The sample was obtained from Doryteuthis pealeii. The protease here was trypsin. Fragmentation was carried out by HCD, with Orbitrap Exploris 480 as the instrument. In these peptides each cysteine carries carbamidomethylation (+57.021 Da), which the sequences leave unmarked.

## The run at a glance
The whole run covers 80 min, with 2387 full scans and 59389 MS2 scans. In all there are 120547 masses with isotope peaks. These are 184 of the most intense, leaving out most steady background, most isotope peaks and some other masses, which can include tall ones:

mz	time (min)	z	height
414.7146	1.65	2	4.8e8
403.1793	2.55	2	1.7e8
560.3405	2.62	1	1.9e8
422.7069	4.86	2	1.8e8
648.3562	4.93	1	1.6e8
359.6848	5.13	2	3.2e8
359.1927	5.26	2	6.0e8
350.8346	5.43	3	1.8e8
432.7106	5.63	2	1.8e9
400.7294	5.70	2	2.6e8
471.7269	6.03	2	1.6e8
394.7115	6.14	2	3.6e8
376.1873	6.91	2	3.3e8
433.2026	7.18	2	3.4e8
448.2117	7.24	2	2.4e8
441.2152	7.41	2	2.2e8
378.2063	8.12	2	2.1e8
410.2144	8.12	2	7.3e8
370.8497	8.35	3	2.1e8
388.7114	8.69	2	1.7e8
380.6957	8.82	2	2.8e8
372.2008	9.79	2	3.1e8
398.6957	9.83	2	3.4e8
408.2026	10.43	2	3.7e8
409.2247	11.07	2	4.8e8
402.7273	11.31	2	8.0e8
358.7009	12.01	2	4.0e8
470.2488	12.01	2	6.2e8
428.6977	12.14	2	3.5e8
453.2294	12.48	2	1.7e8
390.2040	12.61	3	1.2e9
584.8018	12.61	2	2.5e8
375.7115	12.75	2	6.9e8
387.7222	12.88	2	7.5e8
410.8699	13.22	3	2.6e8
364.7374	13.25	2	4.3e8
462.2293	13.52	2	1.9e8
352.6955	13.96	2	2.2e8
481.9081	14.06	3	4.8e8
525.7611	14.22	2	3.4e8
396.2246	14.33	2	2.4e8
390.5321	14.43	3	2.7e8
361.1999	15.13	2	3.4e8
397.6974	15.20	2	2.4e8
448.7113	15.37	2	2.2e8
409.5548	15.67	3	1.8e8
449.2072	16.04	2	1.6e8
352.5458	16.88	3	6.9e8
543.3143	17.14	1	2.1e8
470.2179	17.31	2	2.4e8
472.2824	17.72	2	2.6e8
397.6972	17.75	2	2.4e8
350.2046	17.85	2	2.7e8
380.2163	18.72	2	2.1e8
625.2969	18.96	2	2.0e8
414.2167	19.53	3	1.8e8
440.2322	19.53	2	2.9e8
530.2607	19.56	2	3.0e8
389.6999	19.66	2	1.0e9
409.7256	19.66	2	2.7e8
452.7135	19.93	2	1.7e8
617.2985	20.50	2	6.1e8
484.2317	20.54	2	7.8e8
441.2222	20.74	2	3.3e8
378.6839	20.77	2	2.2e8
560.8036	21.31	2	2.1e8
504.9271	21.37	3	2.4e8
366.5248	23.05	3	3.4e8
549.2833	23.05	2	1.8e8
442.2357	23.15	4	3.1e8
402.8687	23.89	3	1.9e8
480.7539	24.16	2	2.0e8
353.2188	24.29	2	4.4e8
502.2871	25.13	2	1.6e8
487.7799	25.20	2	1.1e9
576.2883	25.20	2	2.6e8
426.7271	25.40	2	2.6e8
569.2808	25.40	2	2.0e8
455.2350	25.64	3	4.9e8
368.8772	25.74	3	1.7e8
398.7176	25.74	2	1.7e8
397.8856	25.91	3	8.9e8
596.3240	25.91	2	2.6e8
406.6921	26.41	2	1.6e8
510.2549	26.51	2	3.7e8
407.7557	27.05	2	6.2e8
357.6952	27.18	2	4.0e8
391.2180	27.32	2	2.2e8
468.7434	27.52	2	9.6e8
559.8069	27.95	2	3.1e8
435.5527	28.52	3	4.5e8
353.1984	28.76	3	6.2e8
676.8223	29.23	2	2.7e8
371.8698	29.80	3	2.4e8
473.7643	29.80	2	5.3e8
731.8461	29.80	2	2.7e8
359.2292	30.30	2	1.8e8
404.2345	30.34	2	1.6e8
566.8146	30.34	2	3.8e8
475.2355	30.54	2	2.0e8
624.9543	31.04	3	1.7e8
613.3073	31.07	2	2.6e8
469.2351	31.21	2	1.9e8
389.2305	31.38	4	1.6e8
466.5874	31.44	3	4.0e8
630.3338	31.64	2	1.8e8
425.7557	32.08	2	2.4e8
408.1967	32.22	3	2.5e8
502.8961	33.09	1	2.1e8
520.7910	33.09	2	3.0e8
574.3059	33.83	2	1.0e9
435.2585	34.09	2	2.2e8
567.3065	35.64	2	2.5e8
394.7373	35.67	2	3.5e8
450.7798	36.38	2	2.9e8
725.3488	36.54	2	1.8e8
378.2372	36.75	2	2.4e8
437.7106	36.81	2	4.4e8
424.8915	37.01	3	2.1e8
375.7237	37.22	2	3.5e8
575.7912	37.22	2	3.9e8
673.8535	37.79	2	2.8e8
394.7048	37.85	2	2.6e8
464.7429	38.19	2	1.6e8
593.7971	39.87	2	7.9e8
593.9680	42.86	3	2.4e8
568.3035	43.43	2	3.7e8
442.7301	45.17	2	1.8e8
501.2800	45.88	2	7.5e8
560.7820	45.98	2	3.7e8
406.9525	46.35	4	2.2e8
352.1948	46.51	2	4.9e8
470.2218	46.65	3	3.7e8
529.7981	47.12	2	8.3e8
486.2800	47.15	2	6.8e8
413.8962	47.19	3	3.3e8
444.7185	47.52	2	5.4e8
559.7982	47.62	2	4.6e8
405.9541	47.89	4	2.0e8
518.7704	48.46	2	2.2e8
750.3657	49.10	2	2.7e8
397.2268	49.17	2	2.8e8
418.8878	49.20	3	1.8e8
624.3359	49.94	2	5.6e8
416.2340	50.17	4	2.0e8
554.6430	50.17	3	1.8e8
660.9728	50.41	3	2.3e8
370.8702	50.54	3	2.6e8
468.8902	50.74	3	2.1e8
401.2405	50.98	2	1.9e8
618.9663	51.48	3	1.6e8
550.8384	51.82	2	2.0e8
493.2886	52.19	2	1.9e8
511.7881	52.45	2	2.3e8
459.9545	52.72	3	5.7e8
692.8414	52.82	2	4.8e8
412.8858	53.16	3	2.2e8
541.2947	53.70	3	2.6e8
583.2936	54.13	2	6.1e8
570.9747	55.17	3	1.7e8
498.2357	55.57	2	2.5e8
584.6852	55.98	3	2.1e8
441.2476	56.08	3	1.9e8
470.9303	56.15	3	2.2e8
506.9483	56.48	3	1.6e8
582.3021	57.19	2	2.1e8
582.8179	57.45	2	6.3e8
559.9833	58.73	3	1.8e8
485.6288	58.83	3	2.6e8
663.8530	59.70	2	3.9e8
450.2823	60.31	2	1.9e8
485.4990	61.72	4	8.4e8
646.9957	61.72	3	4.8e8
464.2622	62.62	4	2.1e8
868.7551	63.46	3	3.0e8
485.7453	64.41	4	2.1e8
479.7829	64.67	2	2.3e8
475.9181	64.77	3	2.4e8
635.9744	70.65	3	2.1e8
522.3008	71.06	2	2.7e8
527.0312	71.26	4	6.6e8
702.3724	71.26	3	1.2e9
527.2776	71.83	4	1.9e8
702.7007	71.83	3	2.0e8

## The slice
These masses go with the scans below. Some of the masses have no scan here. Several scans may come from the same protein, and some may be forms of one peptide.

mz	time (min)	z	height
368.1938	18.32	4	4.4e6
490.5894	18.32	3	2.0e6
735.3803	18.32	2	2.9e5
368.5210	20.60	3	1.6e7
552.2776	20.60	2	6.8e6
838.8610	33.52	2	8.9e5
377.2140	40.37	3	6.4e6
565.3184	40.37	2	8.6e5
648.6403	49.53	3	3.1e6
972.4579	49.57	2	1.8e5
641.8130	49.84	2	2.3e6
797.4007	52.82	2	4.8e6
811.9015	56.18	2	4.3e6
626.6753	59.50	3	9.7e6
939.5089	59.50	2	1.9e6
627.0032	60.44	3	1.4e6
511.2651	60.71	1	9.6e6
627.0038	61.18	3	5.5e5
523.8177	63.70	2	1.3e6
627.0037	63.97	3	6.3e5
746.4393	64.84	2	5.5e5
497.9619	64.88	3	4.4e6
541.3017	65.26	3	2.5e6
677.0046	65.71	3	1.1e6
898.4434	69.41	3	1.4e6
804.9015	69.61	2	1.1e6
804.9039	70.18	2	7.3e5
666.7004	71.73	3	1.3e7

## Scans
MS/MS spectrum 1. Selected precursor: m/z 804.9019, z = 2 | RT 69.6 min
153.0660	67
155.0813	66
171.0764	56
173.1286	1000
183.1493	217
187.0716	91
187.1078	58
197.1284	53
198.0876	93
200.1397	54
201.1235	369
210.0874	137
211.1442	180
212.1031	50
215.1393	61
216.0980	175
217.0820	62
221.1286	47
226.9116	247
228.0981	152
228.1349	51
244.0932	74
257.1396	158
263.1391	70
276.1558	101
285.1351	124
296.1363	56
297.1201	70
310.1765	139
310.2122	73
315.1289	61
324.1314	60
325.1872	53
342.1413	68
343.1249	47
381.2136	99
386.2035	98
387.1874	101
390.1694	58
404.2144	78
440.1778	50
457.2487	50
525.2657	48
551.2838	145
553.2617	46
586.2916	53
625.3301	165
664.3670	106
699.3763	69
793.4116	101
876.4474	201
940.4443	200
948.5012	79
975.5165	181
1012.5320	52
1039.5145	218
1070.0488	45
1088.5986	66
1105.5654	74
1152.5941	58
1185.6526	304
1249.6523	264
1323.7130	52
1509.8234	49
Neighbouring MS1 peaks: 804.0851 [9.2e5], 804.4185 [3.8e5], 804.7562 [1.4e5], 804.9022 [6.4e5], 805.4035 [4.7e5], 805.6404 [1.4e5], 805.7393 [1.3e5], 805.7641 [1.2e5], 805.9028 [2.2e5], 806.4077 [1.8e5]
Best match: GSTNPLVM[Oxidation]ELFQEK
How sure: confident, 99%
Alternatives: nothing close
Source protein: Myosin heavy chain V (MyoV, Q9U487, Doryteuthis pealeii)
Fragment annotation: 228.0981 = b3-H2O, 276.1558 = y2, 310.2122 = int. PLV, 325.1872 = int. NPL, 342.1413 = b4-H2O, 343.1249 = b4-NH3, 386.2035 = y3-H2O, 387.1874 = y3-NH3, 390.1694 = int. M[Oxidation]EL, 404.2144 = y3, 440.1778 = b5-NH3, 457.2487 = int. PLVM[Oxidation], 551.2838 = y4, 553.2617 = b6-NH3, 586.2916 = int. PLVM[Oxidation]E, 625.3301 = y10(2+), 664.3670 = y5, 699.3763 = int. PLVM[Oxidation]EL, 793.4116 = y6, 876.4474 = y7-CH4SO, 940.4443 = y7, 975.5165 = y8-CH4SO, 1039.5145 = y8, 1088.5986 = y9-CH4SO, 1152.5941 = y9, 1185.6526 = y10-CH4SO, 1249.6523 = y10

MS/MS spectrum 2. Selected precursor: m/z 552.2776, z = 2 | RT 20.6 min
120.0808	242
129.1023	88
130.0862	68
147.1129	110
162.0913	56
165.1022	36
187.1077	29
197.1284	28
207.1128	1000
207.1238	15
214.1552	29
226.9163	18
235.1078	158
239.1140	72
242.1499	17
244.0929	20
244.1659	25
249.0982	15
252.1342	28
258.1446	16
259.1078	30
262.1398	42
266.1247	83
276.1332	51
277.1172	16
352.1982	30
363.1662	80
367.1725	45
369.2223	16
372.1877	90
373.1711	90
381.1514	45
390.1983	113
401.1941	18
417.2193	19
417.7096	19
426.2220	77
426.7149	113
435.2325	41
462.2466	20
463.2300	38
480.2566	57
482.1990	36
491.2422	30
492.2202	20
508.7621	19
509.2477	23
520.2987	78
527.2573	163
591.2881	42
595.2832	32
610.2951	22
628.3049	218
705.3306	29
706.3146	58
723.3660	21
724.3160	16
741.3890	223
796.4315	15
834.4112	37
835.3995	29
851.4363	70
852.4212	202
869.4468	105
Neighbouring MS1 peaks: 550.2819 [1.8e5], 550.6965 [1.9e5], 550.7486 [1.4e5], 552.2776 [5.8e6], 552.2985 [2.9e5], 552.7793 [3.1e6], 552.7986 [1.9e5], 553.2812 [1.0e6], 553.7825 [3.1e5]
Best match: SFQLTHQDK
How sure: confident, 99%
Alternatives: nothing close
Source protein: Myosin heavy chain V (MyoV, Q9U487, Doryteuthis pealeii)
Fragment annotation: 120.0808 = immonium F, 129.1023 = y1-H2O, 130.0862 = y1-NH3, 147.1129 = y1, 207.1128 = a2, 214.1552 = int. QL-CO, 235.1078 = b2, 239.1140 = int. TH, 242.1499 = int. QL, 244.0929 = int. QD, 262.1398 = y2, 266.1247 = int. HQ, 276.1332 = int. FQ, 352.1982 = int. LTH, 363.1662 = b3, 367.1725 = int. THQ, 372.1877 = y3-H2O, 373.1711 = y3-NH3, 381.1514 = int. HQD, 390.1983 = y3, 426.2220 = y7-H2O(2+), 426.7149 = y7-NH3(2+), 435.2325 = y7(2+), 480.2566 = int. QLTH, 482.1990 = int. THQD, 508.7621 = y8(2+), 509.2477 = y4-H2O, 527.2573 = y4, 610.2951 = y5-H2O, 628.3049 = y5, 741.3890 = y6, 851.4363 = y7-H2O, 852.4212 = y7-NH3, 869.4468 = y7

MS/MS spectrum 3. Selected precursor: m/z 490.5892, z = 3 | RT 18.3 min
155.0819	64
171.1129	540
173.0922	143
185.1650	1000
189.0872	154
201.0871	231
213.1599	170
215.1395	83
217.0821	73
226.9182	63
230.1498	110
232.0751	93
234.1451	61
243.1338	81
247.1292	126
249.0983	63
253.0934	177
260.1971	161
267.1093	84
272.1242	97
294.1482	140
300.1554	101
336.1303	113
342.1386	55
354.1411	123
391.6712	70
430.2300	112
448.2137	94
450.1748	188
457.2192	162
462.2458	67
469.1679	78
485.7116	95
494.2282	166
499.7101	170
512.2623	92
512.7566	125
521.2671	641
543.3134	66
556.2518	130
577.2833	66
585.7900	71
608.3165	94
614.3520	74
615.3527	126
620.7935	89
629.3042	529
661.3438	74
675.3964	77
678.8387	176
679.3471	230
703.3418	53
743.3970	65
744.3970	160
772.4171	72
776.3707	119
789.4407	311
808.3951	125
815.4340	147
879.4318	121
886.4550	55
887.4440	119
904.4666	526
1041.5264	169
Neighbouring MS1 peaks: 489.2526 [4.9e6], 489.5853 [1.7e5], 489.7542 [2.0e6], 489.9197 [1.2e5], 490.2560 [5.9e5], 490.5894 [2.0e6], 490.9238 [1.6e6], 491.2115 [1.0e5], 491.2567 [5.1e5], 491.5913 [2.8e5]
Best match: LVSEHDNCRVLK
How sure: confident, 99%
Alternatives: nothing close
Source protein: Myosin heavy chain V (MyoV, Q9U487, Doryteuthis pealeii)
Fragment annotation: 185.1650 = a2, 189.0872 = int. SE-CO, 213.1599 = b2, 217.0821 = int. SE, 249.0983 = int. EH-H2O, 253.0934 = int. HD, 260.1971 = y2, 267.1093 = int. EH, 336.1303 = int. SEH-H2O, 354.1411 = int. SEH, 469.1679 = int. SEHD, 512.2623 = y8-H2O(2+), 512.7566 = y8-NH3(2+), 521.2671 = y8(2+), 556.2518 = b9(2+), 585.7900 = y9(2+), 620.7935 = y10-NH3(2+), 629.3042 = y10(2+), 675.3964 = y5, 678.8387 = y11(2+), 772.4171 = y6-NH3, 789.4407 = y6, 886.4550 = y7-H2O, 887.4440 = y7-NH3, 904.4666 = y7, 1041.5264 = y8

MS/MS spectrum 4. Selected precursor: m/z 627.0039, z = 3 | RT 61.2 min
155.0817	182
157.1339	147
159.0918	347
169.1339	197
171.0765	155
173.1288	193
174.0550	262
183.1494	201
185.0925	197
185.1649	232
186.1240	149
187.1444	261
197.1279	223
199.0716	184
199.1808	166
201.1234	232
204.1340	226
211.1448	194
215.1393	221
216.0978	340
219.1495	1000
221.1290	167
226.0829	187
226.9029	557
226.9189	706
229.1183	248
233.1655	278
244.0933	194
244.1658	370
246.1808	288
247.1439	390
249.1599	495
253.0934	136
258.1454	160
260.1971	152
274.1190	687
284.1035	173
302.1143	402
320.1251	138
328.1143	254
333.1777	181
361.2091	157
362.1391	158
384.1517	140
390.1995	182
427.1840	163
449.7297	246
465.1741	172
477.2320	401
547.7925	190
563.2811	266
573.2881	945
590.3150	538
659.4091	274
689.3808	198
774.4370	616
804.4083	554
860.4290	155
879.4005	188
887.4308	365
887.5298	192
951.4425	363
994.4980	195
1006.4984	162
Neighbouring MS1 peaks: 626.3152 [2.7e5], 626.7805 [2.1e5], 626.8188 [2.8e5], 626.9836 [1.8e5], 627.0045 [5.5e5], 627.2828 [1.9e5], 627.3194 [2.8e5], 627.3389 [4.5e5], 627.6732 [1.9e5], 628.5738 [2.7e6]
Best match: N[Deamidated]QELHQQLLDAQSLIK
How sure: unlikely, 35%
Alternatives: NQ[Deamidated]ELHQQLLDAQSLIK (unlikely, 10%)
Source protein: Myosin heavy chain V (MyoV, Q9U487, Doryteuthis pealeii), if the peptide is right
Fragment annotation (first sequence): 187.1444 = y3(2+), 216.0978 = a2, 226.0829 = b2-H2O, 244.0933 = b2, 260.1971 = y2, 659.4091 = y6, 774.4370 = y7, 879.4005 = b7, 887.5298 = y8

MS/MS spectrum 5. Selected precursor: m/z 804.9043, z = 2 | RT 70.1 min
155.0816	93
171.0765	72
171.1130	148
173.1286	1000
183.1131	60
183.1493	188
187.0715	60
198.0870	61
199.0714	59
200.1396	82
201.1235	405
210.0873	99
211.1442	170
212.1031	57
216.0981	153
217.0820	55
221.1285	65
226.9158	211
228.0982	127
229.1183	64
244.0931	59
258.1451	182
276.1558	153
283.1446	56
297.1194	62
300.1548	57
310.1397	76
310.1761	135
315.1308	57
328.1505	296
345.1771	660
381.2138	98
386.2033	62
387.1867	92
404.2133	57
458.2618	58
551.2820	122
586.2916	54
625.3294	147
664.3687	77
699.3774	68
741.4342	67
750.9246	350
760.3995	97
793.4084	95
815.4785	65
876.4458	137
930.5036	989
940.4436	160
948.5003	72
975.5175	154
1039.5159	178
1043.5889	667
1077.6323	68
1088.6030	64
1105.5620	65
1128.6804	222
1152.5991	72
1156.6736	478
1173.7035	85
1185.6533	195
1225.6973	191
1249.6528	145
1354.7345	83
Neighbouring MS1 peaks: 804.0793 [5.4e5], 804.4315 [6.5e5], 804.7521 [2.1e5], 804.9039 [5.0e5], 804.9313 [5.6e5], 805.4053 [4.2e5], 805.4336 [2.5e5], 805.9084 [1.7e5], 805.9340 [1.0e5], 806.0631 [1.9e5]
The same precursor as scan 1. The peaks in common include scan 1's y4, y5, y6, y7, y8, y9, y10 and y10(2+).
Best match: GSTNPLVM[Oxidation]ELFQEK
How sure: confident, 99%
Alternatives: nothing close
Source protein: Myosin heavy chain V (MyoV, Q9U487, Doryteuthis pealeii)
Fragment annotation: 228.0982 = b3-H2O, 258.1451 = y2-H2O, 276.1558 = y2, 386.2033 = y3-H2O, 387.1867 = y3-NH3, 404.2133 = y3, 551.2820 = y4, 625.3294 = y10(2+), 664.3687 = y5, 793.4084 = y6, 876.4458 = y7-CH4SO, 940.4436 = y7, 975.5175 = y8-CH4SO, 1039.5159 = y8, 1088.6030 = y9-CH4SO, 1152.5991 = y9, 1185.6533 = y10-CH4SO, 1249.6528 = y10

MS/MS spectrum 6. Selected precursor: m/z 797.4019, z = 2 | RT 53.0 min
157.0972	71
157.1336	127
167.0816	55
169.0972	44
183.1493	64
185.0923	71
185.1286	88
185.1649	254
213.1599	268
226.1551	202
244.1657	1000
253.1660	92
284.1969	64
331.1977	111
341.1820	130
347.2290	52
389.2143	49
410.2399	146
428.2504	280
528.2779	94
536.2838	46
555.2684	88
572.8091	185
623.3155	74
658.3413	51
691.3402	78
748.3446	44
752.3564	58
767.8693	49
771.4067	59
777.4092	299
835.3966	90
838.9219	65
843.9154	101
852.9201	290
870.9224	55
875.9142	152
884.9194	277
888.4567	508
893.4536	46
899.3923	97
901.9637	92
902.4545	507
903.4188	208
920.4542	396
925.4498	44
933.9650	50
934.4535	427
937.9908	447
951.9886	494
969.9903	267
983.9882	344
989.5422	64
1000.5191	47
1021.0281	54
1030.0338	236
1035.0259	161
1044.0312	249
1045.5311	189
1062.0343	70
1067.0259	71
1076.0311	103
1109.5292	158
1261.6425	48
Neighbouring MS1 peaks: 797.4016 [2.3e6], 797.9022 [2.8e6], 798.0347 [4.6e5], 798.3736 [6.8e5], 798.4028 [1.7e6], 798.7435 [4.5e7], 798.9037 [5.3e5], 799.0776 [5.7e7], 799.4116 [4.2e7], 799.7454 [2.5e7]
Best match: VLASNPIM[Oxidation]ESFGNAK
How sure: probable, 90%
Alternatives: nothing close
Source protein: Myosin heavy chain V (MyoV, Q9U487, Doryteuthis pealeii)
Fragment annotation: 185.1649 = a2, 213.1599 = b2, 284.1969 = b3, 389.2143 = y4, 536.2838 = y5, 555.2684 = y10(2+), 623.3155 = y6, 752.3564 = y7, 835.3966 = y8-CH4SO, 899.3923 = y8, 1045.5311 = y10-CH4SO, 1109.5292 = y10

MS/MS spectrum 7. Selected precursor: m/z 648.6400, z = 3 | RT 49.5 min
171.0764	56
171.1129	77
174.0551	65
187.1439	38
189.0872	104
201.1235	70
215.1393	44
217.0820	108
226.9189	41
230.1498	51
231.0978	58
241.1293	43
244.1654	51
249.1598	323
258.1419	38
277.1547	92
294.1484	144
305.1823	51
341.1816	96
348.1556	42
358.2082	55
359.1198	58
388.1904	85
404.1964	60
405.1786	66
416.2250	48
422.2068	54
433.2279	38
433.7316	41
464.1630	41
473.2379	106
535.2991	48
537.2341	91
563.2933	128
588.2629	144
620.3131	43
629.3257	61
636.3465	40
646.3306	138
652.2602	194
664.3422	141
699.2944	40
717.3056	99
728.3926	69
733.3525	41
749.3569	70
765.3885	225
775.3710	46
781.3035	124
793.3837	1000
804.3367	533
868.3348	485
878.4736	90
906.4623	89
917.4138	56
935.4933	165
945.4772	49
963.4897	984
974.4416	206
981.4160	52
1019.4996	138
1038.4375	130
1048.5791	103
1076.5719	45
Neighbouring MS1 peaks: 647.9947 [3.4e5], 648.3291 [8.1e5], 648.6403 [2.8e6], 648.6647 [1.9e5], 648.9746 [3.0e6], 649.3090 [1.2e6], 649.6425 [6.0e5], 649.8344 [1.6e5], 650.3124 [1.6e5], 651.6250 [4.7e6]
Best match: TRSAFTELGISEDDQM[Oxidation]K
How sure: confident, 99%
Alternatives: nothing close
Source protein: Myosin heavy chain V (MyoV, Q9U487, Doryteuthis pealeii)
Fragment annotation: 171.1129 = int. LG, 189.0872 = int. SE-CO, 201.1235 = int. IS, 217.0820 = int. SE, 230.1498 = y2-CH4SO, 231.0978 = int. TE, 241.1293 = b2-NH3, 294.1484 = y2, 358.2082 = y3-CH4SO, 359.1198 = int. DDQ, 388.1904 = b7-H2O(2+), 404.1964 = y3-H2O, 405.1786 = y3-NH3, 416.2250 = b4, 422.2068 = y3, 473.2379 = b9-H2O(2+), 535.2991 = a5, 537.2341 = y4, 563.2933 = b5, 588.2629 = y5-CH4SO, 636.3465 = a6, 646.3306 = b6-H2O, 652.2602 = y5, 664.3422 = b6, 717.3056 = y6-CH4SO, 765.3885 = a7, 775.3710 = b7-H2O, 781.3035 = y6, 793.3837 = b7, 804.3367 = y7-CH4SO, 868.3348 = y7, 878.4736 = a8, 906.4623 = b8, 935.4933 = a9, 945.4772 = b9-H2O, 963.4897 = b9, 974.4416 = y9-CH4SO, 981.4160 = y8, 1038.4375 = y9, 1048.5791 = a10, 1076.5719 = b10

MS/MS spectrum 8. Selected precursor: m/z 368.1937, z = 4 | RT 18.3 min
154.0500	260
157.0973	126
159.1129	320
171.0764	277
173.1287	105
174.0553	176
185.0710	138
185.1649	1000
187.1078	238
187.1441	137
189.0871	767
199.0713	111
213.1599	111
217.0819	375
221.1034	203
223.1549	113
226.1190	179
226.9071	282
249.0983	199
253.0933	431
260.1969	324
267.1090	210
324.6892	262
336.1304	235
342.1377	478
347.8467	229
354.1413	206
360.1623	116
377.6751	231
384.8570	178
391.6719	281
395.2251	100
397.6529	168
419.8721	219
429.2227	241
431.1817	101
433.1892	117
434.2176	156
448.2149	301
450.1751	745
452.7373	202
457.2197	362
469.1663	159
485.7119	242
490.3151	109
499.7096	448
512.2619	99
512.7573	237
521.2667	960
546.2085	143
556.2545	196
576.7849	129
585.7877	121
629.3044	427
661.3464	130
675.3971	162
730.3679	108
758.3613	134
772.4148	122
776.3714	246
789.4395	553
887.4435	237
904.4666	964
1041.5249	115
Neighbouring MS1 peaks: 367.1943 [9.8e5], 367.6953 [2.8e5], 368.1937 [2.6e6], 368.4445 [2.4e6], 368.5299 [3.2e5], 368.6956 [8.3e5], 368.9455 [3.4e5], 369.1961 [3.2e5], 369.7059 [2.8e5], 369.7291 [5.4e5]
The same neutral mass as scan 3, in a different charge state and at about the same time. Recurring here: scan 3's y2, y5, y6, y7, y8, y8(2+), y9(2+) and y10(2+).
Best match: LVSEHDNCRVLK
How sure: confident, 99%
Alternatives: nothing close
Source protein: Myosin heavy chain V (MyoV, Q9U487, Doryteuthis pealeii)
Fragment annotation: 185.1649 = a2, 213.1599 = b2, 260.1969 = y2, 336.1304 = int. SEH-H2O, 347.8467 = y8(3+), 354.1413 = int. SEH, 395.2251 = y6(2+), 419.8721 = y10(3+), 431.1817 = int. NCR, 452.7373 = y7(2+), 469.1663 = int. SEHD, 512.2619 = y8-H2O(2+), 512.7573 = y8-NH3(2+), 521.2667 = y8(2+), 546.2085 = int. DNCR, 556.2545 = b9(2+), 576.7849 = y9-H2O(2+), 585.7877 = y9(2+), 629.3044 = y10(2+), 675.3971 = y5, 772.4148 = y6-NH3, 789.4395 = y6, 887.4435 = y7-NH3, 904.4666 = y7, 1041.5249 = y8

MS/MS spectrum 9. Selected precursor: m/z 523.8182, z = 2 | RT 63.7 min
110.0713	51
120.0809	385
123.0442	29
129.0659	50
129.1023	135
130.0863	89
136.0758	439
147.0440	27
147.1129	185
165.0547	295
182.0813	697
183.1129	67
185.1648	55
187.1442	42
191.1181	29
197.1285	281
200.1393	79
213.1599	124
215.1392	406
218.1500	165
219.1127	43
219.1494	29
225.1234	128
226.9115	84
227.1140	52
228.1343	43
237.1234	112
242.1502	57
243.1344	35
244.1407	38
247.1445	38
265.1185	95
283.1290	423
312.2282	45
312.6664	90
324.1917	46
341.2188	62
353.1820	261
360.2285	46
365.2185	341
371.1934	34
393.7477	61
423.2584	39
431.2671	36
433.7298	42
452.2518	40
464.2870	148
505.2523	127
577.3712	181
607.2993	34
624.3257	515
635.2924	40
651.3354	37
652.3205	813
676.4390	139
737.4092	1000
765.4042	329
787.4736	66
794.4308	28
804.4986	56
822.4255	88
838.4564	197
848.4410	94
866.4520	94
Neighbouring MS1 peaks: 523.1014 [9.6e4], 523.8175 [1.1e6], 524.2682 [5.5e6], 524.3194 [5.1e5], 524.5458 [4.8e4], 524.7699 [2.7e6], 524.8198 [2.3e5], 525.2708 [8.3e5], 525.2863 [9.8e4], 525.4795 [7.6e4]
Best match: ELQVLVFAK
How sure: confident, 99%
Alternatives: nothing close
Source protein: Myosin heavy chain V (MyoV, Q9U487, Doryteuthis pealeii)
Fragment annotation: 120.0809 = immonium F, 129.1023 = y1-H2O, 130.0863 = y1-NH3, 147.1129 = y1, 200.1393 = y2-H2O, 215.1392 = a2, 218.1500 = y2, 225.1234 = b2-H2O, 243.1344 = b2, 312.2282 = int. VLV, 341.2188 = int. LQV, 353.1820 = b3-H2O, 360.2285 = int. LVF, 365.2185 = y3, 371.1934 = b3, 431.2671 = int. LVFA, 452.2518 = b4-H2O, 464.2870 = y4, 577.3712 = y5, 676.4390 = y6, 787.4736 = y7-NH3, 804.4986 = y7

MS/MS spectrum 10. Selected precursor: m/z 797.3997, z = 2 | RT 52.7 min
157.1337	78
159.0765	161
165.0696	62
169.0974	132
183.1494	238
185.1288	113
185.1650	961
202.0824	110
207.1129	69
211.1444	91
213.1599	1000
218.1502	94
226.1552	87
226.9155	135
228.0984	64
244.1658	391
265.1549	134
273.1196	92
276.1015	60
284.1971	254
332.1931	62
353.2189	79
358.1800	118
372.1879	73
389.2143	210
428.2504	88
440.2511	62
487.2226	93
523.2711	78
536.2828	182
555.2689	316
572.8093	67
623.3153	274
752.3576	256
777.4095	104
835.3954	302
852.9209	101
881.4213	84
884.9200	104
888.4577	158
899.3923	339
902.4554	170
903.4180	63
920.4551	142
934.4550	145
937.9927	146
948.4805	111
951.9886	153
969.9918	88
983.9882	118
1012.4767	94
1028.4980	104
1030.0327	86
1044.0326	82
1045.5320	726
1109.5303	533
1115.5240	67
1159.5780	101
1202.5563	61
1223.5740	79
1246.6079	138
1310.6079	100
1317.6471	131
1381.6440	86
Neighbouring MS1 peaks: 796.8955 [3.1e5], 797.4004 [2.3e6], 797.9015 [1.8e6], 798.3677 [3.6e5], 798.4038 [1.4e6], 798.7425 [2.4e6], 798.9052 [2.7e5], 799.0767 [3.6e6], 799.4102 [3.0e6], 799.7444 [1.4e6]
Same precursor as scan 6 and at about the same time. Shared peaks include that scan's b3, y4, y5, y6, y7, y8, y10 and y10(2+).
Best match: VLASNPIM[Oxidation]ESFGNAK
How sure: confident, 99%
Alternatives: nothing close
Source protein: Myosin heavy chain V (MyoV, Q9U487, Doryteuthis pealeii)
Fragment annotation: 157.1337 = int. LA-CO, 159.0765 = int. AS, 183.1494 = int. PI-CO, 185.1288 = int. LA, 185.1650 = a2, 202.0824 = int. SN, 211.1444 = int. PI, 213.1599 = b2, 218.1502 = y2, 273.1196 = int. ASN, 284.1971 = b3, 332.1931 = y3, 353.2189 = b4-H2O, 358.1800 = int. PIM[Oxidation], 372.1879 = y4-NH3, 389.2143 = y4, 487.2226 = int. PIM[Oxidation]E, 523.2711 = y10-CH4SO(2+), 536.2828 = y5, 555.2689 = y10(2+), 623.3153 = y6, 752.3576 = y7, 835.3954 = y8-CH4SO, 899.3923 = y8, 948.4805 = y9-CH4SO, 1012.4767 = y9, 1045.5320 = y10-CH4SO, 1109.5303 = y10, 1159.5780 = y11-CH4SO, 1223.5740 = y11, 1246.6079 = y12-CH4SO, 1310.6079 = y12, 1317.6471 = y13-CH4SO, 1381.6440 = y13

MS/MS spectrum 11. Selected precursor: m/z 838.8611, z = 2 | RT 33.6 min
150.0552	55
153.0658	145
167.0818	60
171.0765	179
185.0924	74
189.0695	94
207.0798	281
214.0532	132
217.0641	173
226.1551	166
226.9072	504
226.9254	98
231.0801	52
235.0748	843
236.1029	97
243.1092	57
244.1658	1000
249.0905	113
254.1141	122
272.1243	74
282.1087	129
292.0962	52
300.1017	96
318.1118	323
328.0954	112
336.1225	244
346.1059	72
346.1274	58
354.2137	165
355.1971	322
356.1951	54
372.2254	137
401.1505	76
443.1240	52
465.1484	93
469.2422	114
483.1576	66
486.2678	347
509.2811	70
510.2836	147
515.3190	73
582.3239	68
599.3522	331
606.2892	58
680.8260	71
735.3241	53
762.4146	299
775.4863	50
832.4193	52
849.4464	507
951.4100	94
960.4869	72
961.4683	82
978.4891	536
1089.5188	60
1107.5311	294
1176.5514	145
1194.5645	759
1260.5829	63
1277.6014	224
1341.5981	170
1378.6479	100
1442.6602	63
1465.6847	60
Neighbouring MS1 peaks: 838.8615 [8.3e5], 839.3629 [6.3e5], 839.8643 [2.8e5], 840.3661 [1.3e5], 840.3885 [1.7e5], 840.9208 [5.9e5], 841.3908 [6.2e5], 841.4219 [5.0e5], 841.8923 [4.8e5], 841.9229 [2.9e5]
Best match: M[Oxidation]STM[Oxidation]SEESYLNQPK
How sure: confident, 99%
Alternatives: nothing close
Source protein: Myosin heavy chain V (MyoV, Q9U487, Doryteuthis pealeii)
Fragment annotation: 171.0765 = b2-CH4SO, 207.0798 = a2, 217.0641 = b2-H2O, 226.1551 = y2-H2O, 231.0801 = int. TM[Oxidation]-H2O, 235.0748 = b2, 243.1092 = int. NQ, 244.1658 = y2, 249.0905 = int. TM[Oxidation], 272.1243 = b3-CH4SO, 318.1118 = b3-H2O, 336.1225 = b3, 346.1274 = int. SEE, 354.2137 = y3-H2O, 355.1971 = y3-NH3, 356.1951 = int. LNQ, 372.2254 = y3, 465.1484 = b4-H2O, 469.2422 = y4-NH3, 483.1576 = b4, 486.2678 = y4, 582.3239 = y5-NH3, 599.3522 = y5, 762.4146 = y6, 832.4193 = y7-NH3, 849.4464 = y7, 960.4869 = y8-H2O, 961.4683 = y8-NH3, 978.4891 = y8, 1089.5188 = y9-H2O, 1107.5311 = y9, 1176.5514 = y10-H2O, 1194.5645 = y10, 1277.6014 = y11-CH4SO, 1341.5981 = y11, 1378.6479 = y12-CH4SO, 1442.6602 = y12, 1465.6847 = y13-CH4SO

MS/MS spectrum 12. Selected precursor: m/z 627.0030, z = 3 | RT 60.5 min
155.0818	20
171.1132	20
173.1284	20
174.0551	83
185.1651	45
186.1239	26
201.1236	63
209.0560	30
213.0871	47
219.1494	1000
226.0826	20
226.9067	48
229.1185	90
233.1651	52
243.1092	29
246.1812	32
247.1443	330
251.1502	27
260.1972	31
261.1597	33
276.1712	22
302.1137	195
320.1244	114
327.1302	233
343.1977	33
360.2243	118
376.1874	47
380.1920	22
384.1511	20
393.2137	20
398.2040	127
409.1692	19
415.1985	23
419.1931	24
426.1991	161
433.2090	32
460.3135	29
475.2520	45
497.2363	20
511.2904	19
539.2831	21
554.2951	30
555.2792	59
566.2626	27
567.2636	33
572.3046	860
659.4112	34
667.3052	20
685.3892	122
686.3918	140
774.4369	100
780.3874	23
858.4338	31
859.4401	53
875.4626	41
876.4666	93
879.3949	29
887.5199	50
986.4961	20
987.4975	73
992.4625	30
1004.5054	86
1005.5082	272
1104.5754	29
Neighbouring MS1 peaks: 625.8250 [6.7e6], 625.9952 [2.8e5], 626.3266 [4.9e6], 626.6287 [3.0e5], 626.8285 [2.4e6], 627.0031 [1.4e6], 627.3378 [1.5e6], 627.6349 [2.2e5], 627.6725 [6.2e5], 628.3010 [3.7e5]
Best match: NQELHQQ[Deamidated]LLDAQSLIK
How sure: possible, 50%
Alternatives: NQELHQ[Deamidated]QLLDAQSLIK (possible, 40%)
The site of the modification is ambiguous.
Source protein: Myosin heavy chain V (MyoV, Q9U487, Doryteuthis pealeii)
Fragment annotation (first sequence): 226.0826 = b2-NH3, 243.1092 = b2, 260.1972 = y2, 460.3135 = y4, 659.4112 = y6, 774.4369 = y7, 858.4338 = b15-NH3(2+), 879.3949 = b7, 887.5199 = y8

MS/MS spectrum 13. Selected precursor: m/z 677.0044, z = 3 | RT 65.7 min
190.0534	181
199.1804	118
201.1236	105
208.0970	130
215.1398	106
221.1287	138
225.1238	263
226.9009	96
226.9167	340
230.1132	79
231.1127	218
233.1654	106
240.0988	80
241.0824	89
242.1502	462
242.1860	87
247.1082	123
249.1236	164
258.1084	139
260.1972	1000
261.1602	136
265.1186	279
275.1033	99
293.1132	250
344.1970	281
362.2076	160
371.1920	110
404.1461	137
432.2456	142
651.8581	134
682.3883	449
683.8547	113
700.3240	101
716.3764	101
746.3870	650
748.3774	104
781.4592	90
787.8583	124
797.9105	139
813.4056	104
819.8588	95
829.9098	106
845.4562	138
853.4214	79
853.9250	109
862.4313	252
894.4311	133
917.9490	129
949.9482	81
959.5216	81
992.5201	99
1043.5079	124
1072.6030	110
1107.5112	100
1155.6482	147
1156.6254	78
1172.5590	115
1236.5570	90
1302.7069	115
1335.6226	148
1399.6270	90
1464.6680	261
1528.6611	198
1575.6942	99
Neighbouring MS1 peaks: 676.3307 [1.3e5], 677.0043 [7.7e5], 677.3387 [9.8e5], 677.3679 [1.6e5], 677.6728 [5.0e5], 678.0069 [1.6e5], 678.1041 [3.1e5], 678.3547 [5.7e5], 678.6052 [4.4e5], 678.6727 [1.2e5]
Best match: IQEYEFM[Oxidation]IERLEGDIK
How sure: confident, 99%
Alternatives: nothing close
Source protein: Myosin heavy chain V (MyoV, Q9U487, Doryteuthis pealeii)
Fragment annotation: 225.1238 = b2-NH3, 242.1502 = b2, 242.1860 = y2-H2O, 260.1972 = y2, 371.1920 = b3, 432.2456 = y4, 651.8581 = y11-CH4SO(2+), 683.8547 = y11(2+), 716.3764 = y12-CH4SO(2+), 748.3774 = y12(2+), 797.9105 = y13-CH4SO(2+), 829.9098 = y13(2+), 862.4313 = y14-CH4SO(2+), 894.4311 = y14(2+), 949.9482 = y15-NH3(2+), 959.5216 = y8, 1072.6030 = y9, 1302.7069 = y11-CH4SO

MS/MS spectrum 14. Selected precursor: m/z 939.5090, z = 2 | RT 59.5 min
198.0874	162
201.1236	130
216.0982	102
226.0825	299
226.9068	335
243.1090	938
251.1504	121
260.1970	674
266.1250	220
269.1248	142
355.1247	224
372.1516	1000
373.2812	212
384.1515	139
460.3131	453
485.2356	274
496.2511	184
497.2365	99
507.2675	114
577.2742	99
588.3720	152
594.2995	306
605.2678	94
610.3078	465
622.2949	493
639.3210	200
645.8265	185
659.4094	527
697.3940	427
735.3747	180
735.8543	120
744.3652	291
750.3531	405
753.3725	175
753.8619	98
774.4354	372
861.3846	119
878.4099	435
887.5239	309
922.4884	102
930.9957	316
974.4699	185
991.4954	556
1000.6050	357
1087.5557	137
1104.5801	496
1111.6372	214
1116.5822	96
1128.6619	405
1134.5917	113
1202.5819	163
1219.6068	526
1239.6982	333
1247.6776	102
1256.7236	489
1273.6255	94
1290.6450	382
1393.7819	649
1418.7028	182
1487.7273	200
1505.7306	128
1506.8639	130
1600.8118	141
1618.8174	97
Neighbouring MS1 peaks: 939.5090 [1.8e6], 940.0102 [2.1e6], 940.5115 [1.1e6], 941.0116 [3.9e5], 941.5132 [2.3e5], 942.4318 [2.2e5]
Best match: NQELHQQLLDAQSLIK
How sure: confident, 99%
Alternatives: nothing close
Source protein: Myosin heavy chain V (MyoV, Q9U487, Doryteuthis pealeii)
Fragment annotation: 198.0874 = int. QS-H2O, 201.1236 = int. SL, 216.0982 = int. QS, 226.0825 = b2-NH3, 243.1090 = b2, 251.1504 = int. LH, 260.1970 = y2, 266.1250 = int. HQ, 355.1247 = b3-NH3, 372.1516 = b3, 373.2812 = y3, 460.3131 = y4, 485.2356 = b4, 496.2511 = b8(2+), 507.2675 = int. LHQQ, 588.3720 = y5, 594.2995 = a5, 605.2678 = b5-NH3, 610.3078 = b10(2+), 622.2949 = b5, 645.8265 = b11(2+), 659.4094 = y6, 697.3940 = y12(2+), 744.3652 = b13-H2O(2+), 750.3531 = b6, 753.3725 = b13(2+), 774.4354 = y7, 861.3846 = b7-NH3, 878.4099 = b7, 887.5239 = y8, 930.9957 = parent-NH3(2+), 974.4699 = b8-NH3, 991.4954 = b8, 1000.6050 = y9, 1087.5557 = b9-NH3, 1104.5801 = b9, 1111.6372 = y10-NH3, 1128.6619 = y10, 1202.5819 = b10-NH3, 1219.6068 = b10, 1239.6982 = y11-NH3, 1256.7236 = y11, 1273.6255 = b11-NH3, 1290.6450 = b11, 1393.7819 = y12, 1418.7028 = b12, 1487.7273 = b13-H2O, 1505.7306 = b13, 1506.8639 = y13, 1600.8118 = b14-H2O, 1618.8174 = b14

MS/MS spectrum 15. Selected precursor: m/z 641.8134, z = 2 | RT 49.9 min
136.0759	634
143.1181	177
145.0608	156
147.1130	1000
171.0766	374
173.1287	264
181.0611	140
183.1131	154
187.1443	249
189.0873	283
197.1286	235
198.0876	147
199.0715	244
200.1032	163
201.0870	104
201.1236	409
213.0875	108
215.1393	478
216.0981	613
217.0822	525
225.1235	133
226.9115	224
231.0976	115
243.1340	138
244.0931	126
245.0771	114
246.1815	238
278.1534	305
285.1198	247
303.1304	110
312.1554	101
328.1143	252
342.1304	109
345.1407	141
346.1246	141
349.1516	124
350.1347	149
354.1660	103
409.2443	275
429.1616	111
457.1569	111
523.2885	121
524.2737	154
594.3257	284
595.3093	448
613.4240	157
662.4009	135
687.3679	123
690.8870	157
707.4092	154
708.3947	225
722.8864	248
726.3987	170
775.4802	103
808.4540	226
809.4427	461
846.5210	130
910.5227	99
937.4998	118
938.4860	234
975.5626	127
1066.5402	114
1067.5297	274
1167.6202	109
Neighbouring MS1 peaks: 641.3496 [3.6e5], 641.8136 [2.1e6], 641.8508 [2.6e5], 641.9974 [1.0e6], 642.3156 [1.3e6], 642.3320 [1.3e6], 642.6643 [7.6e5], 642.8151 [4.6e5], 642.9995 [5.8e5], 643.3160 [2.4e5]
Best match: TNEETIAN[Deamidated]YVK
How sure: likely, 80%
Alternatives: TN[Deamidated]EETIANYVK (unlikely, 15%)
The site of the modification is ambiguous.
Source protein: Myosin heavy chain V (MyoV, Q9U487, Doryteuthis pealeii)
Fragment annotation (first sequence): 136.0759 = immonium Y, 147.1130 = y1, 198.0876 = b2-H2O, 199.0715 = b2-NH3, 216.0981 = b2, 246.1815 = y2, 328.1143 = b3-NH3, 345.1407 = b3, 350.1347 = int. AN[Deamidated]Y, 409.2443 = y3, 457.1569 = b4-NH3, 524.2737 = y4, 595.3093 = y5, 708.3947 = y6, 809.4427 = y7, 938.4860 = y8, 1067.5297 = y9

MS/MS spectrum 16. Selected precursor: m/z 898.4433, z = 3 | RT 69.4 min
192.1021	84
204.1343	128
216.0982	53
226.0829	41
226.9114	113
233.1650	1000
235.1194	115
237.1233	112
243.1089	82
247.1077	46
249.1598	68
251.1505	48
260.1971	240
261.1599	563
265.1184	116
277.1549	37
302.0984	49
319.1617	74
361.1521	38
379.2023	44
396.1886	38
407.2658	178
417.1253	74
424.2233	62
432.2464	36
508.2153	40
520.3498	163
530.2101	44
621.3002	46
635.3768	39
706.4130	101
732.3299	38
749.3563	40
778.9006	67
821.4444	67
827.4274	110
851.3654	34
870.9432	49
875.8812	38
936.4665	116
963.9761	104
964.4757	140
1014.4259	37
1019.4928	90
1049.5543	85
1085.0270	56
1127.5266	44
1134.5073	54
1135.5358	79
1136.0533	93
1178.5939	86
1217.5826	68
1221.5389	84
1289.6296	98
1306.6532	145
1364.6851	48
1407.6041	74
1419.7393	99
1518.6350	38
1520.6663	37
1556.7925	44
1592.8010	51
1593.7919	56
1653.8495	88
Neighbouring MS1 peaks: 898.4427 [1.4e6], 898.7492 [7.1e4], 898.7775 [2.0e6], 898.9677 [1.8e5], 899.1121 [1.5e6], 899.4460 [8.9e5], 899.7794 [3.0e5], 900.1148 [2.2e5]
Best match: FLYTNQGESPHIQEIDDADLFIK
How sure: confident, 99%
Alternatives: nothing close
Source protein: Myosin heavy chain V (MyoV, Q9U487, Doryteuthis pealeii)
Fragment annotation: 204.1343 = y3(2+), 216.0982 = int. TN, 233.1650 = a2, 235.1194 = int. PH, 237.1233 = int. YT-CO, 243.1089 = int. NQ, 247.1077 = int. YT-H2O, 249.1598 = int. LY-CO, 251.1505 = int. HI, 260.1971 = y2, 261.1599 = b2, 265.1184 = int. YT, 277.1549 = int. LY, 302.0984 = int. DDA, 407.2658 = y3, 417.1253 = int. DDAD, 424.2233 = b3, 520.3498 = y4, 621.3002 = b5-H2O, 635.3768 = y5, 706.4130 = y6, 749.3563 = b6-H2O, 778.9006 = y13(2+), 821.4444 = y7, 827.4274 = y14(2+), 870.9432 = y15(2+), 936.4665 = y8, 963.9761 = y17(2+), 964.4757 = y17(2+) M+1, 1019.4928 = y18-NH3(2+), 1049.5543 = y9, 1085.0270 = y19(2+), 1178.5939 = y10, 1289.6296 = y11-NH3, 1306.6532 = y11, 1419.7393 = y12, 1556.7925 = y13, 1653.8495 = y14

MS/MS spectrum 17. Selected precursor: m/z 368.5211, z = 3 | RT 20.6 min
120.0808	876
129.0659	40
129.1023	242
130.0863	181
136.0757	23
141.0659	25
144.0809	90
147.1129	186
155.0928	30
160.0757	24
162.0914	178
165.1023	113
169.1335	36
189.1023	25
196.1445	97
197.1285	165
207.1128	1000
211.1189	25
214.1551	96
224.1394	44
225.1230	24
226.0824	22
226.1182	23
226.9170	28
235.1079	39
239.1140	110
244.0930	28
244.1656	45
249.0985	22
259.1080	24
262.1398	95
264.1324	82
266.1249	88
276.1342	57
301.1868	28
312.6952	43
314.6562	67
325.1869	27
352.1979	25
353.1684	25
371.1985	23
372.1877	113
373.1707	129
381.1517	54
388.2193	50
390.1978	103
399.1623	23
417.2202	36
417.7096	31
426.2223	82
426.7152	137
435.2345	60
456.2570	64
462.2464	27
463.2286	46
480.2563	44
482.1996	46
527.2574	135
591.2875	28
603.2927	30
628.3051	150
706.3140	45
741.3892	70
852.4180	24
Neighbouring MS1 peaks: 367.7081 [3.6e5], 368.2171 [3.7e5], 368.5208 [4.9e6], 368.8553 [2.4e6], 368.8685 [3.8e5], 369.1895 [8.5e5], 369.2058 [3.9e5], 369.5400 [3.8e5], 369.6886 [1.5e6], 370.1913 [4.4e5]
Same neutral mass as scan 2, at another charge and at about the same time. The peaks in common include that scan's b2, y1, y2, y3, y4, y5 and y6.
Best match: SFQLTHQDK
How sure: confident, 99%
Alternatives: nothing close
Source protein: Myosin heavy chain V (MyoV, Q9U487, Doryteuthis pealeii)
Fragment annotation: 120.0808 = immonium F, 129.1023 = y1-H2O, 130.0863 = y1-NH3, 147.1129 = y1, 207.1128 = a2, 211.1189 = int. TH-CO, 235.1079 = b2, 239.1140 = int. TH, 244.0930 = int. QD, 262.1398 = y2, 264.1324 = y4(2+), 266.1249 = int. HQ, 276.1342 = int. FQ, 314.6562 = y5(2+), 352.1979 = int. LTH, 371.1985 = y6(2+), 372.1877 = y3-H2O, 373.1707 = y3-NH3, 381.1517 = int. HQD, 390.1978 = y3, 426.2223 = y7-H2O(2+), 426.7152 = y7-NH3(2+), 480.2563 = int. QLTH, 482.1996 = int. THQD, 527.2574 = y4, 628.3051 = y5, 741.3892 = y6, 852.4180 = y7-NH3

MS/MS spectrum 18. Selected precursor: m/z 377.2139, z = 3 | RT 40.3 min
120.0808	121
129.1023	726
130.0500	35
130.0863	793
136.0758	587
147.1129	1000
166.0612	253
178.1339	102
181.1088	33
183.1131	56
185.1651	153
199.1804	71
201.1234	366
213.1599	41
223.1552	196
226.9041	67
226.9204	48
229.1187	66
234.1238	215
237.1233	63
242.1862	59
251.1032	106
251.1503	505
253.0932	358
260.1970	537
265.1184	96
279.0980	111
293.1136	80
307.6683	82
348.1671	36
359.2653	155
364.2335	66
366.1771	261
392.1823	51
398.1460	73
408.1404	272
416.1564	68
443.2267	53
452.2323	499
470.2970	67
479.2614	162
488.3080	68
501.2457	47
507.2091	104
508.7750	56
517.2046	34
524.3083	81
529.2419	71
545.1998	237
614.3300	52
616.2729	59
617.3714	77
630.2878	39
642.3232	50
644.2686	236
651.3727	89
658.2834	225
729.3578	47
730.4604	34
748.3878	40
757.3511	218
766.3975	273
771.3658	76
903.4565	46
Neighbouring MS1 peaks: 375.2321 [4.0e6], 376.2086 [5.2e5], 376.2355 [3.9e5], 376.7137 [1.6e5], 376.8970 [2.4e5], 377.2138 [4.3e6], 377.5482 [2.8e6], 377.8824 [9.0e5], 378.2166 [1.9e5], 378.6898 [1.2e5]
Best match: ILHDYEVLK
How sure: confident, 99%
Alternatives: nothing close
Source protein: Myosin heavy chain V (MyoV, Q9U487, Doryteuthis pealeii)
Fragment annotation: 129.1023 = y1-H2O, 130.0863 = y1-NH3, 136.0758 = immonium Y, 147.1129 = y1, 185.1651 = int. VL-CO, 199.1804 = a2, 201.1234 = int. EV-CO, 213.1599 = int. VL, 223.1552 = int. LH-CO, 229.1187 = int. EV, 242.1862 = y2-H2O, 251.1032 = int. DY-CO, 251.1503 = int. LH, 253.0932 = int. HD, 260.1970 = y2, 265.1184 = int. YE-CO, 279.0980 = int. DY, 293.1136 = int. YE, 359.2653 = y3, 364.2335 = b3, 366.1771 = int. LHD, 392.1823 = int. YEV, 408.1404 = int. DYE, 416.1564 = int. HDY, 443.2267 = y7-H2O(2+), 452.2323 = y7(2+), 470.2970 = y4-H2O, 479.2614 = b4, 488.3080 = y4, 507.2091 = int. DYEV, 508.7750 = y8(2+), 529.2419 = int. LHDY, 545.1998 = int. HDYE, 614.3300 = a5, 642.3232 = b5, 651.3727 = y5, 748.3878 = y6-H2O, 766.3975 = y6, 771.3658 = b6, 903.4565 = y7

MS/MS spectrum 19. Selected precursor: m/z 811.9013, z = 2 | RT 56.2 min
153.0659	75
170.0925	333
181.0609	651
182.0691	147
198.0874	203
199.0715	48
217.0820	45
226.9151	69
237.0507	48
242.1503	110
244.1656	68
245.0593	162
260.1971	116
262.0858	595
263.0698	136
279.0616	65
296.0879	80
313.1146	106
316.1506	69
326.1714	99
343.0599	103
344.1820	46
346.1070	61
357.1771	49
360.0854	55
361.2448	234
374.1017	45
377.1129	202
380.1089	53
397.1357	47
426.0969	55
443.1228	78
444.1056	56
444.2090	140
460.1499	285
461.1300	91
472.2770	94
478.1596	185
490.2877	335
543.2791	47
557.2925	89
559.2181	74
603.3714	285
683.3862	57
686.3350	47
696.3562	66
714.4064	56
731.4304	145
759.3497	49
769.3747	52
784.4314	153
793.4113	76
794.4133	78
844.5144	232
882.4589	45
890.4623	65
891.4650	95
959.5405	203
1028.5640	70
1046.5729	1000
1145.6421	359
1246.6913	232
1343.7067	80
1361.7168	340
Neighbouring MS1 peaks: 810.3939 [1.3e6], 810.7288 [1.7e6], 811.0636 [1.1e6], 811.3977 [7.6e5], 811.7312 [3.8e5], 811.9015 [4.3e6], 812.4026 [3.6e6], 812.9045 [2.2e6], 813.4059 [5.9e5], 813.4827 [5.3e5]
Best match: NM[Oxidation]DTVSDLQIETLK
How sure: confident, 99%
Alternatives: nothing close
Source protein: Myosin heavy chain V (MyoV, Q9U487, Doryteuthis pealeii)
Fragment annotation: 198.0874 = b2-CH4SO, 199.0715 = int. DT-H2O, 217.0820 = int. DT, 242.1503 = int. LQ, 245.0593 = b2-NH3, 260.1971 = y2, 262.0858 = b2, 263.0698 = int. M[Oxidation]D, 313.1146 = b3-CH4SO, 316.1506 = int. DTV, 326.1714 = int. IET-H2O, 344.1820 = int. IET, 357.1771 = int. DLQ, 360.0854 = b3-NH3, 361.2448 = y3, 377.1129 = b3, 444.2090 = int. SDLQ, 460.1499 = b4-H2O, 461.1300 = b4-NH3, 472.2770 = y4-H2O, 478.1596 = b4, 490.2877 = y4, 559.2181 = b5-H2O, 603.3714 = y5, 714.4064 = y6-NH3, 731.4304 = y6, 844.5144 = y7, 959.5405 = y8, 1028.5640 = y9-H2O, 1046.5729 = y9, 1145.6421 = y10, 1246.6913 = y11, 1343.7067 = y12-H2O, 1361.7168 = y12

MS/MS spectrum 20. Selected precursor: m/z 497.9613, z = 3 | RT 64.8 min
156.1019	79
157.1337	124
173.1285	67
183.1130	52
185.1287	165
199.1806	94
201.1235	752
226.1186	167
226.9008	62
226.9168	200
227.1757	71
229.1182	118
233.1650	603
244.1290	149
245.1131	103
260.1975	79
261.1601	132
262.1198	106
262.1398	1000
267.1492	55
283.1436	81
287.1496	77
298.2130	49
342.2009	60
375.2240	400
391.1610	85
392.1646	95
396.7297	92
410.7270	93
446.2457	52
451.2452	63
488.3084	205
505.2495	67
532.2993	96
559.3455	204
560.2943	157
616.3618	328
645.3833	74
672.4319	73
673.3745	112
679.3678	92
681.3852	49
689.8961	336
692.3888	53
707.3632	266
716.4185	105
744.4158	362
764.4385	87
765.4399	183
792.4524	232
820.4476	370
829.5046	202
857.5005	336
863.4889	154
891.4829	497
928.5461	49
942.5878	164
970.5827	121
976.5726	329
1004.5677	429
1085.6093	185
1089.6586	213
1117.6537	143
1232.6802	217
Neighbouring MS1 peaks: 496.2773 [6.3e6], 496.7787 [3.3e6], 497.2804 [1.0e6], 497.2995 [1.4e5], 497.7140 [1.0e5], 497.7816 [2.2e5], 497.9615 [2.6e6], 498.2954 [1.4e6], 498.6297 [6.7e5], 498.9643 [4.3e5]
Best match: IFFRAGQLALLDK
How sure: confident, 99%
Alternatives: nothing close
Source protein: Myosin heavy chain V (MyoV, Q9U487, Doryteuthis pealeii)
Fragment annotation: 157.1337 = int. LA-CO, 185.1287 = int. LA, 199.1806 = int. LL-CO, 201.1235 = int. LD-CO, 227.1757 = int. LL, 229.1182 = int. LD, 233.1650 = a2, 244.1290 = y2-H2O, 245.1131 = y2-NH3, 261.1601 = b2, 262.1398 = y2, 298.2130 = int. LAL, 342.2009 = int. LLD, 375.2240 = y3, 410.7270 = b7(2+), 451.2452 = int. FFR, 488.3084 = y4, 559.3455 = y5, 616.3618 = y11(2+), 672.4319 = y6, 681.3852 = y12-NH3(2+), 689.8961 = y12(2+), 692.3888 = b6, 792.4524 = a7, 820.4476 = b7, 928.5461 = y9, 976.5726 = a9, 1004.5677 = b9, 1089.6586 = a10, 1117.6537 = b10

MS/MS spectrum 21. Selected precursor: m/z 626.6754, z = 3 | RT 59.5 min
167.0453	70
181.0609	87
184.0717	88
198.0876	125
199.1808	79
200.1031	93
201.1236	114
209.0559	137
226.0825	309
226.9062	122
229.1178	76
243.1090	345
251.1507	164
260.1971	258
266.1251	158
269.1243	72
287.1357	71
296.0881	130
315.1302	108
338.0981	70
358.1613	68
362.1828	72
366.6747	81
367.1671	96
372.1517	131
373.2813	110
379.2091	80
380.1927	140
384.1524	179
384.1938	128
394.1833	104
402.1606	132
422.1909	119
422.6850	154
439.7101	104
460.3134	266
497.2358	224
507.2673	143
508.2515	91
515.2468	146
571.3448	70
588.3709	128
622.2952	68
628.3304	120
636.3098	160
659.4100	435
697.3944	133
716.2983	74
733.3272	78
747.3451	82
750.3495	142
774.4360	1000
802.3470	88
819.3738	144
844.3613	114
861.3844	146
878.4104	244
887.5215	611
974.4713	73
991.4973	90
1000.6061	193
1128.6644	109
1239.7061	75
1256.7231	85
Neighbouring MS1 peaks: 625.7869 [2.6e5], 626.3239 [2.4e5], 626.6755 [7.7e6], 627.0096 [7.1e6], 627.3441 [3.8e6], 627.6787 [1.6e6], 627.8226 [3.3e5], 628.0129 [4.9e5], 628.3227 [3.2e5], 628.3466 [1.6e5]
The same neutral mass as scan 14, at another charge and at about the same time. The peaks in common include that scan's y5, y6, y7, y8, y9, y10, y11 and y12(2+).
Best match: NQELHQQLLDAQSLIK
How sure: confident, 99%
Alternatives: nothing close
Source protein: Myosin heavy chain V (MyoV, Q9U487, Doryteuthis pealeii)
Fragment annotation: 200.1031 = int. AQ, 201.1236 = int. SL, 226.0825 = b2-NH3, 229.1178 = int. LD, 243.1090 = b2, 251.1507 = int. LH, 260.1971 = y2, 266.1251 = int. HQ, 269.1243 = int. AQS-H2O, 287.1357 = int. AQS, 315.1302 = int. DAQ, 362.1828 = int. ELH-H2O, 366.6747 = b6-H2O(2+), 367.1671 = b6-NH3(2+), 372.1517 = b3, 373.2813 = y3, 379.2091 = y7-NH3(2+), 380.1927 = int. ELH, 394.1833 = int. HQQ, 402.1606 = int. DAQS, 439.7101 = b7(2+), 460.3134 = y4, 507.2673 = int. LHQQ, 508.2515 = int. QELH, 571.3448 = y5-NH3, 588.3709 = y5, 622.2952 = b5, 659.4100 = y6, 697.3944 = y12(2+), 733.3272 = b6-NH3, 750.3495 = b6, 774.4360 = y7, 861.3844 = b7-NH3, 878.4104 = b7, 887.5215 = y8, 974.4713 = b8-NH3, 991.4973 = b8, 1000.6061 = y9, 1128.6644 = y10, 1239.7061 = y11-NH3, 1256.7231 = y11

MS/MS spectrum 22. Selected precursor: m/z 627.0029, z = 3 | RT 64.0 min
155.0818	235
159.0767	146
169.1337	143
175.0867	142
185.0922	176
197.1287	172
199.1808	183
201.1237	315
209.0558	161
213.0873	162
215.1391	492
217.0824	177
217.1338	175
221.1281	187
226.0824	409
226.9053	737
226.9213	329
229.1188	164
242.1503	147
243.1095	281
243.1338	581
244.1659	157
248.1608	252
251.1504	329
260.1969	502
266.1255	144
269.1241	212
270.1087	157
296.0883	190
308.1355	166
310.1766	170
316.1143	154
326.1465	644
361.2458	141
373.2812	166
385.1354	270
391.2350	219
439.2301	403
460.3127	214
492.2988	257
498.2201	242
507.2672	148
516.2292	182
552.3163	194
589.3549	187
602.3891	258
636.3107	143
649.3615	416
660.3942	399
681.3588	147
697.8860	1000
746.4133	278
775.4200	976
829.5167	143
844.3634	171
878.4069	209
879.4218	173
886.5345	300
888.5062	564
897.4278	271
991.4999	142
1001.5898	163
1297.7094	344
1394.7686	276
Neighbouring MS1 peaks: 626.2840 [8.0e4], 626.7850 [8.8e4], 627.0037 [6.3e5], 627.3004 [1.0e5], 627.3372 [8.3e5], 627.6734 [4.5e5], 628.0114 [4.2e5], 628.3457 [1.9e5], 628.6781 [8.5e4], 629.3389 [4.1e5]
Compared with scan 21, this peptide measures about 0.98 Da heavier. Recurring here: that scan's b2, b7, b8, y2, y3 and y4. Moved by the same mass: that scan's y5 to 589.3549, y6 to 660.3942, y7 to 775.4200, y8 to 888.5062, y9 to 1001.5898.
Best match: NQELHQQLLDAQ[Deamidated]SLIK
How sure: confident, 99%
Alternatives: nothing close
Source protein: Myosin heavy chain V (MyoV, Q9U487, Doryteuthis pealeii)
Fragment annotation: 226.0824 = b2-NH3, 243.1095 = b2, 260.1969 = y2, 316.1143 = int. DAQ[Deamidated], 373.2812 = y3, 460.3127 = y4, 492.2988 = y9-H2O(2+), 507.2672 = int. LHQQ, 589.3549 = y5, 660.3942 = y6, 697.8860 = y12(2+), 775.4200 = y7, 878.4069 = b7, 888.5062 = y8, 991.4999 = b8, 1001.5898 = y9, 1394.7686 = y12

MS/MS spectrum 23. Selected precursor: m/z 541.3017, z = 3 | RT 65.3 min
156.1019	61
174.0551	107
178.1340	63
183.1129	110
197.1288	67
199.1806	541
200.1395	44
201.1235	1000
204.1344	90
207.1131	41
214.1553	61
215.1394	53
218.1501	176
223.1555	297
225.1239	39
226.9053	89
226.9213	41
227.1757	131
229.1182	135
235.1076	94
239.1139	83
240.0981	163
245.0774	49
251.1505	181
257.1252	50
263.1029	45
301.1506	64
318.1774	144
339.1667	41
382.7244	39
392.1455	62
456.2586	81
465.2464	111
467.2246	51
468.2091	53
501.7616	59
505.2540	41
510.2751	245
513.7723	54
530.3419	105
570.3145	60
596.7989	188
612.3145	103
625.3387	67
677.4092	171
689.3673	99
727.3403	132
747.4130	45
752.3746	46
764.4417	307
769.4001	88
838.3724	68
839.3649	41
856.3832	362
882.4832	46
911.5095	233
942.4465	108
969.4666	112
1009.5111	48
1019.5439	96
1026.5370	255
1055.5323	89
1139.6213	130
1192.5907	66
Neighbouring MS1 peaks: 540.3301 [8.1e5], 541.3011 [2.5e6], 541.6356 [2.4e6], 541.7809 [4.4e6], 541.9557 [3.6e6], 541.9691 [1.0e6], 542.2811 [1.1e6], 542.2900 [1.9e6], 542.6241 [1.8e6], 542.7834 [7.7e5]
Best match: HIYARVFDW[Trp->Kynurenin]IVAK
How sure: possible, 40%
Alternatives: nothing close
Source protein: Myosin heavy chain V (MyoV, Q9U487, Doryteuthis pealeii), if the peptide is right
Fragment annotation: 200.1395 = y2-H2O, 201.1235 = y2-NH3, 218.1501 = y2, 223.1555 = a2, 251.1505 = b2, 501.7616 = b8(2+), 596.7989 = b9(2+), 1192.5907 = b9

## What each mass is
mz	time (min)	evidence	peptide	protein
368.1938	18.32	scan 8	LVSEHDNCRVLK	MyoV
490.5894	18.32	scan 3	LVSEHDNCRVLK	MyoV
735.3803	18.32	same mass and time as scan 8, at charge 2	LVSEHDNCRVLK	MyoV
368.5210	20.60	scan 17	SFQLTHQDK	MyoV
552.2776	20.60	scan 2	SFQLTHQDK	MyoV
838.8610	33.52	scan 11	M[Oxidation]STM[Oxidation]SEESYLNQPK	MyoV
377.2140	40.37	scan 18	ILHDYEVLK	MyoV
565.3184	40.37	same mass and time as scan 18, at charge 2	ILHDYEVLK	MyoV
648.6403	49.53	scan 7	TRSAFTELGISEDDQM[Oxidation]K	MyoV
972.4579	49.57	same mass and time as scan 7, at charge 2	TRSAFTELGISEDDQM[Oxidation]K	MyoV
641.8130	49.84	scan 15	TNEETIAN[Deamidated]YVK (site uncertain)	MyoV
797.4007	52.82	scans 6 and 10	VLASNPIM[Oxidation]ESFGNAK	MyoV
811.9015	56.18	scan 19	NM[Oxidation]DTVSDLQIETLK	MyoV
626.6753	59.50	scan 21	NQELHQQLLDAQSLIK	MyoV
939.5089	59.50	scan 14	NQELHQQLLDAQSLIK	MyoV
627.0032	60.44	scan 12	NQELHQQ[Deamidated]LLDAQSLIK (site uncertain)	MyoV
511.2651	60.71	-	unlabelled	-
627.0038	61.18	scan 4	N[Deamidated]QELHQQLLDAQSLIK (only a guess)	MyoV, if the peptide is right
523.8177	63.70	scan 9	ELQVLVFAK	MyoV
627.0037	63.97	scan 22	NQELHQQLLDAQ[Deamidated]SLIK	MyoV
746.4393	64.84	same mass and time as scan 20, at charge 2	IFFRAGQLALLDK	MyoV
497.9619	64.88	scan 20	IFFRAGQLALLDK	MyoV
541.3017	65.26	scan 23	HIYARVFDW[Trp->Kynurenin]IVAK (only a guess)	MyoV, if the peptide is right
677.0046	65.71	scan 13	IQEYEFM[Oxidation]IERLEGDIK	MyoV
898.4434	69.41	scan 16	FLYTNQGESPHIQEIDDADLFIK	MyoV
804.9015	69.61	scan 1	GSTNPLVM[Oxidation]ELFQEK	MyoV
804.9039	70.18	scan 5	GSTNPLVM[Oxidation]ELFQEK	MyoV
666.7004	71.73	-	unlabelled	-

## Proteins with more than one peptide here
- Scans 1, 2, 3, 5, 6, 7, 8, 9, 10, 11, 12, 13, 14, 15, 16, 17, 18, 19, 20, 21 and 22: 14 peptides of Myosin heavy chain V (MyoV, Q9U487, Doryteuthis pealeii). These scans cover residues 36-44, 196-210, 276-324, 568-595, 601-614, 737-749, 952-963, 966-981, 1012-1038 and 1062-1070 of its 1849 residues. Scans 4 and 23 may belong here too.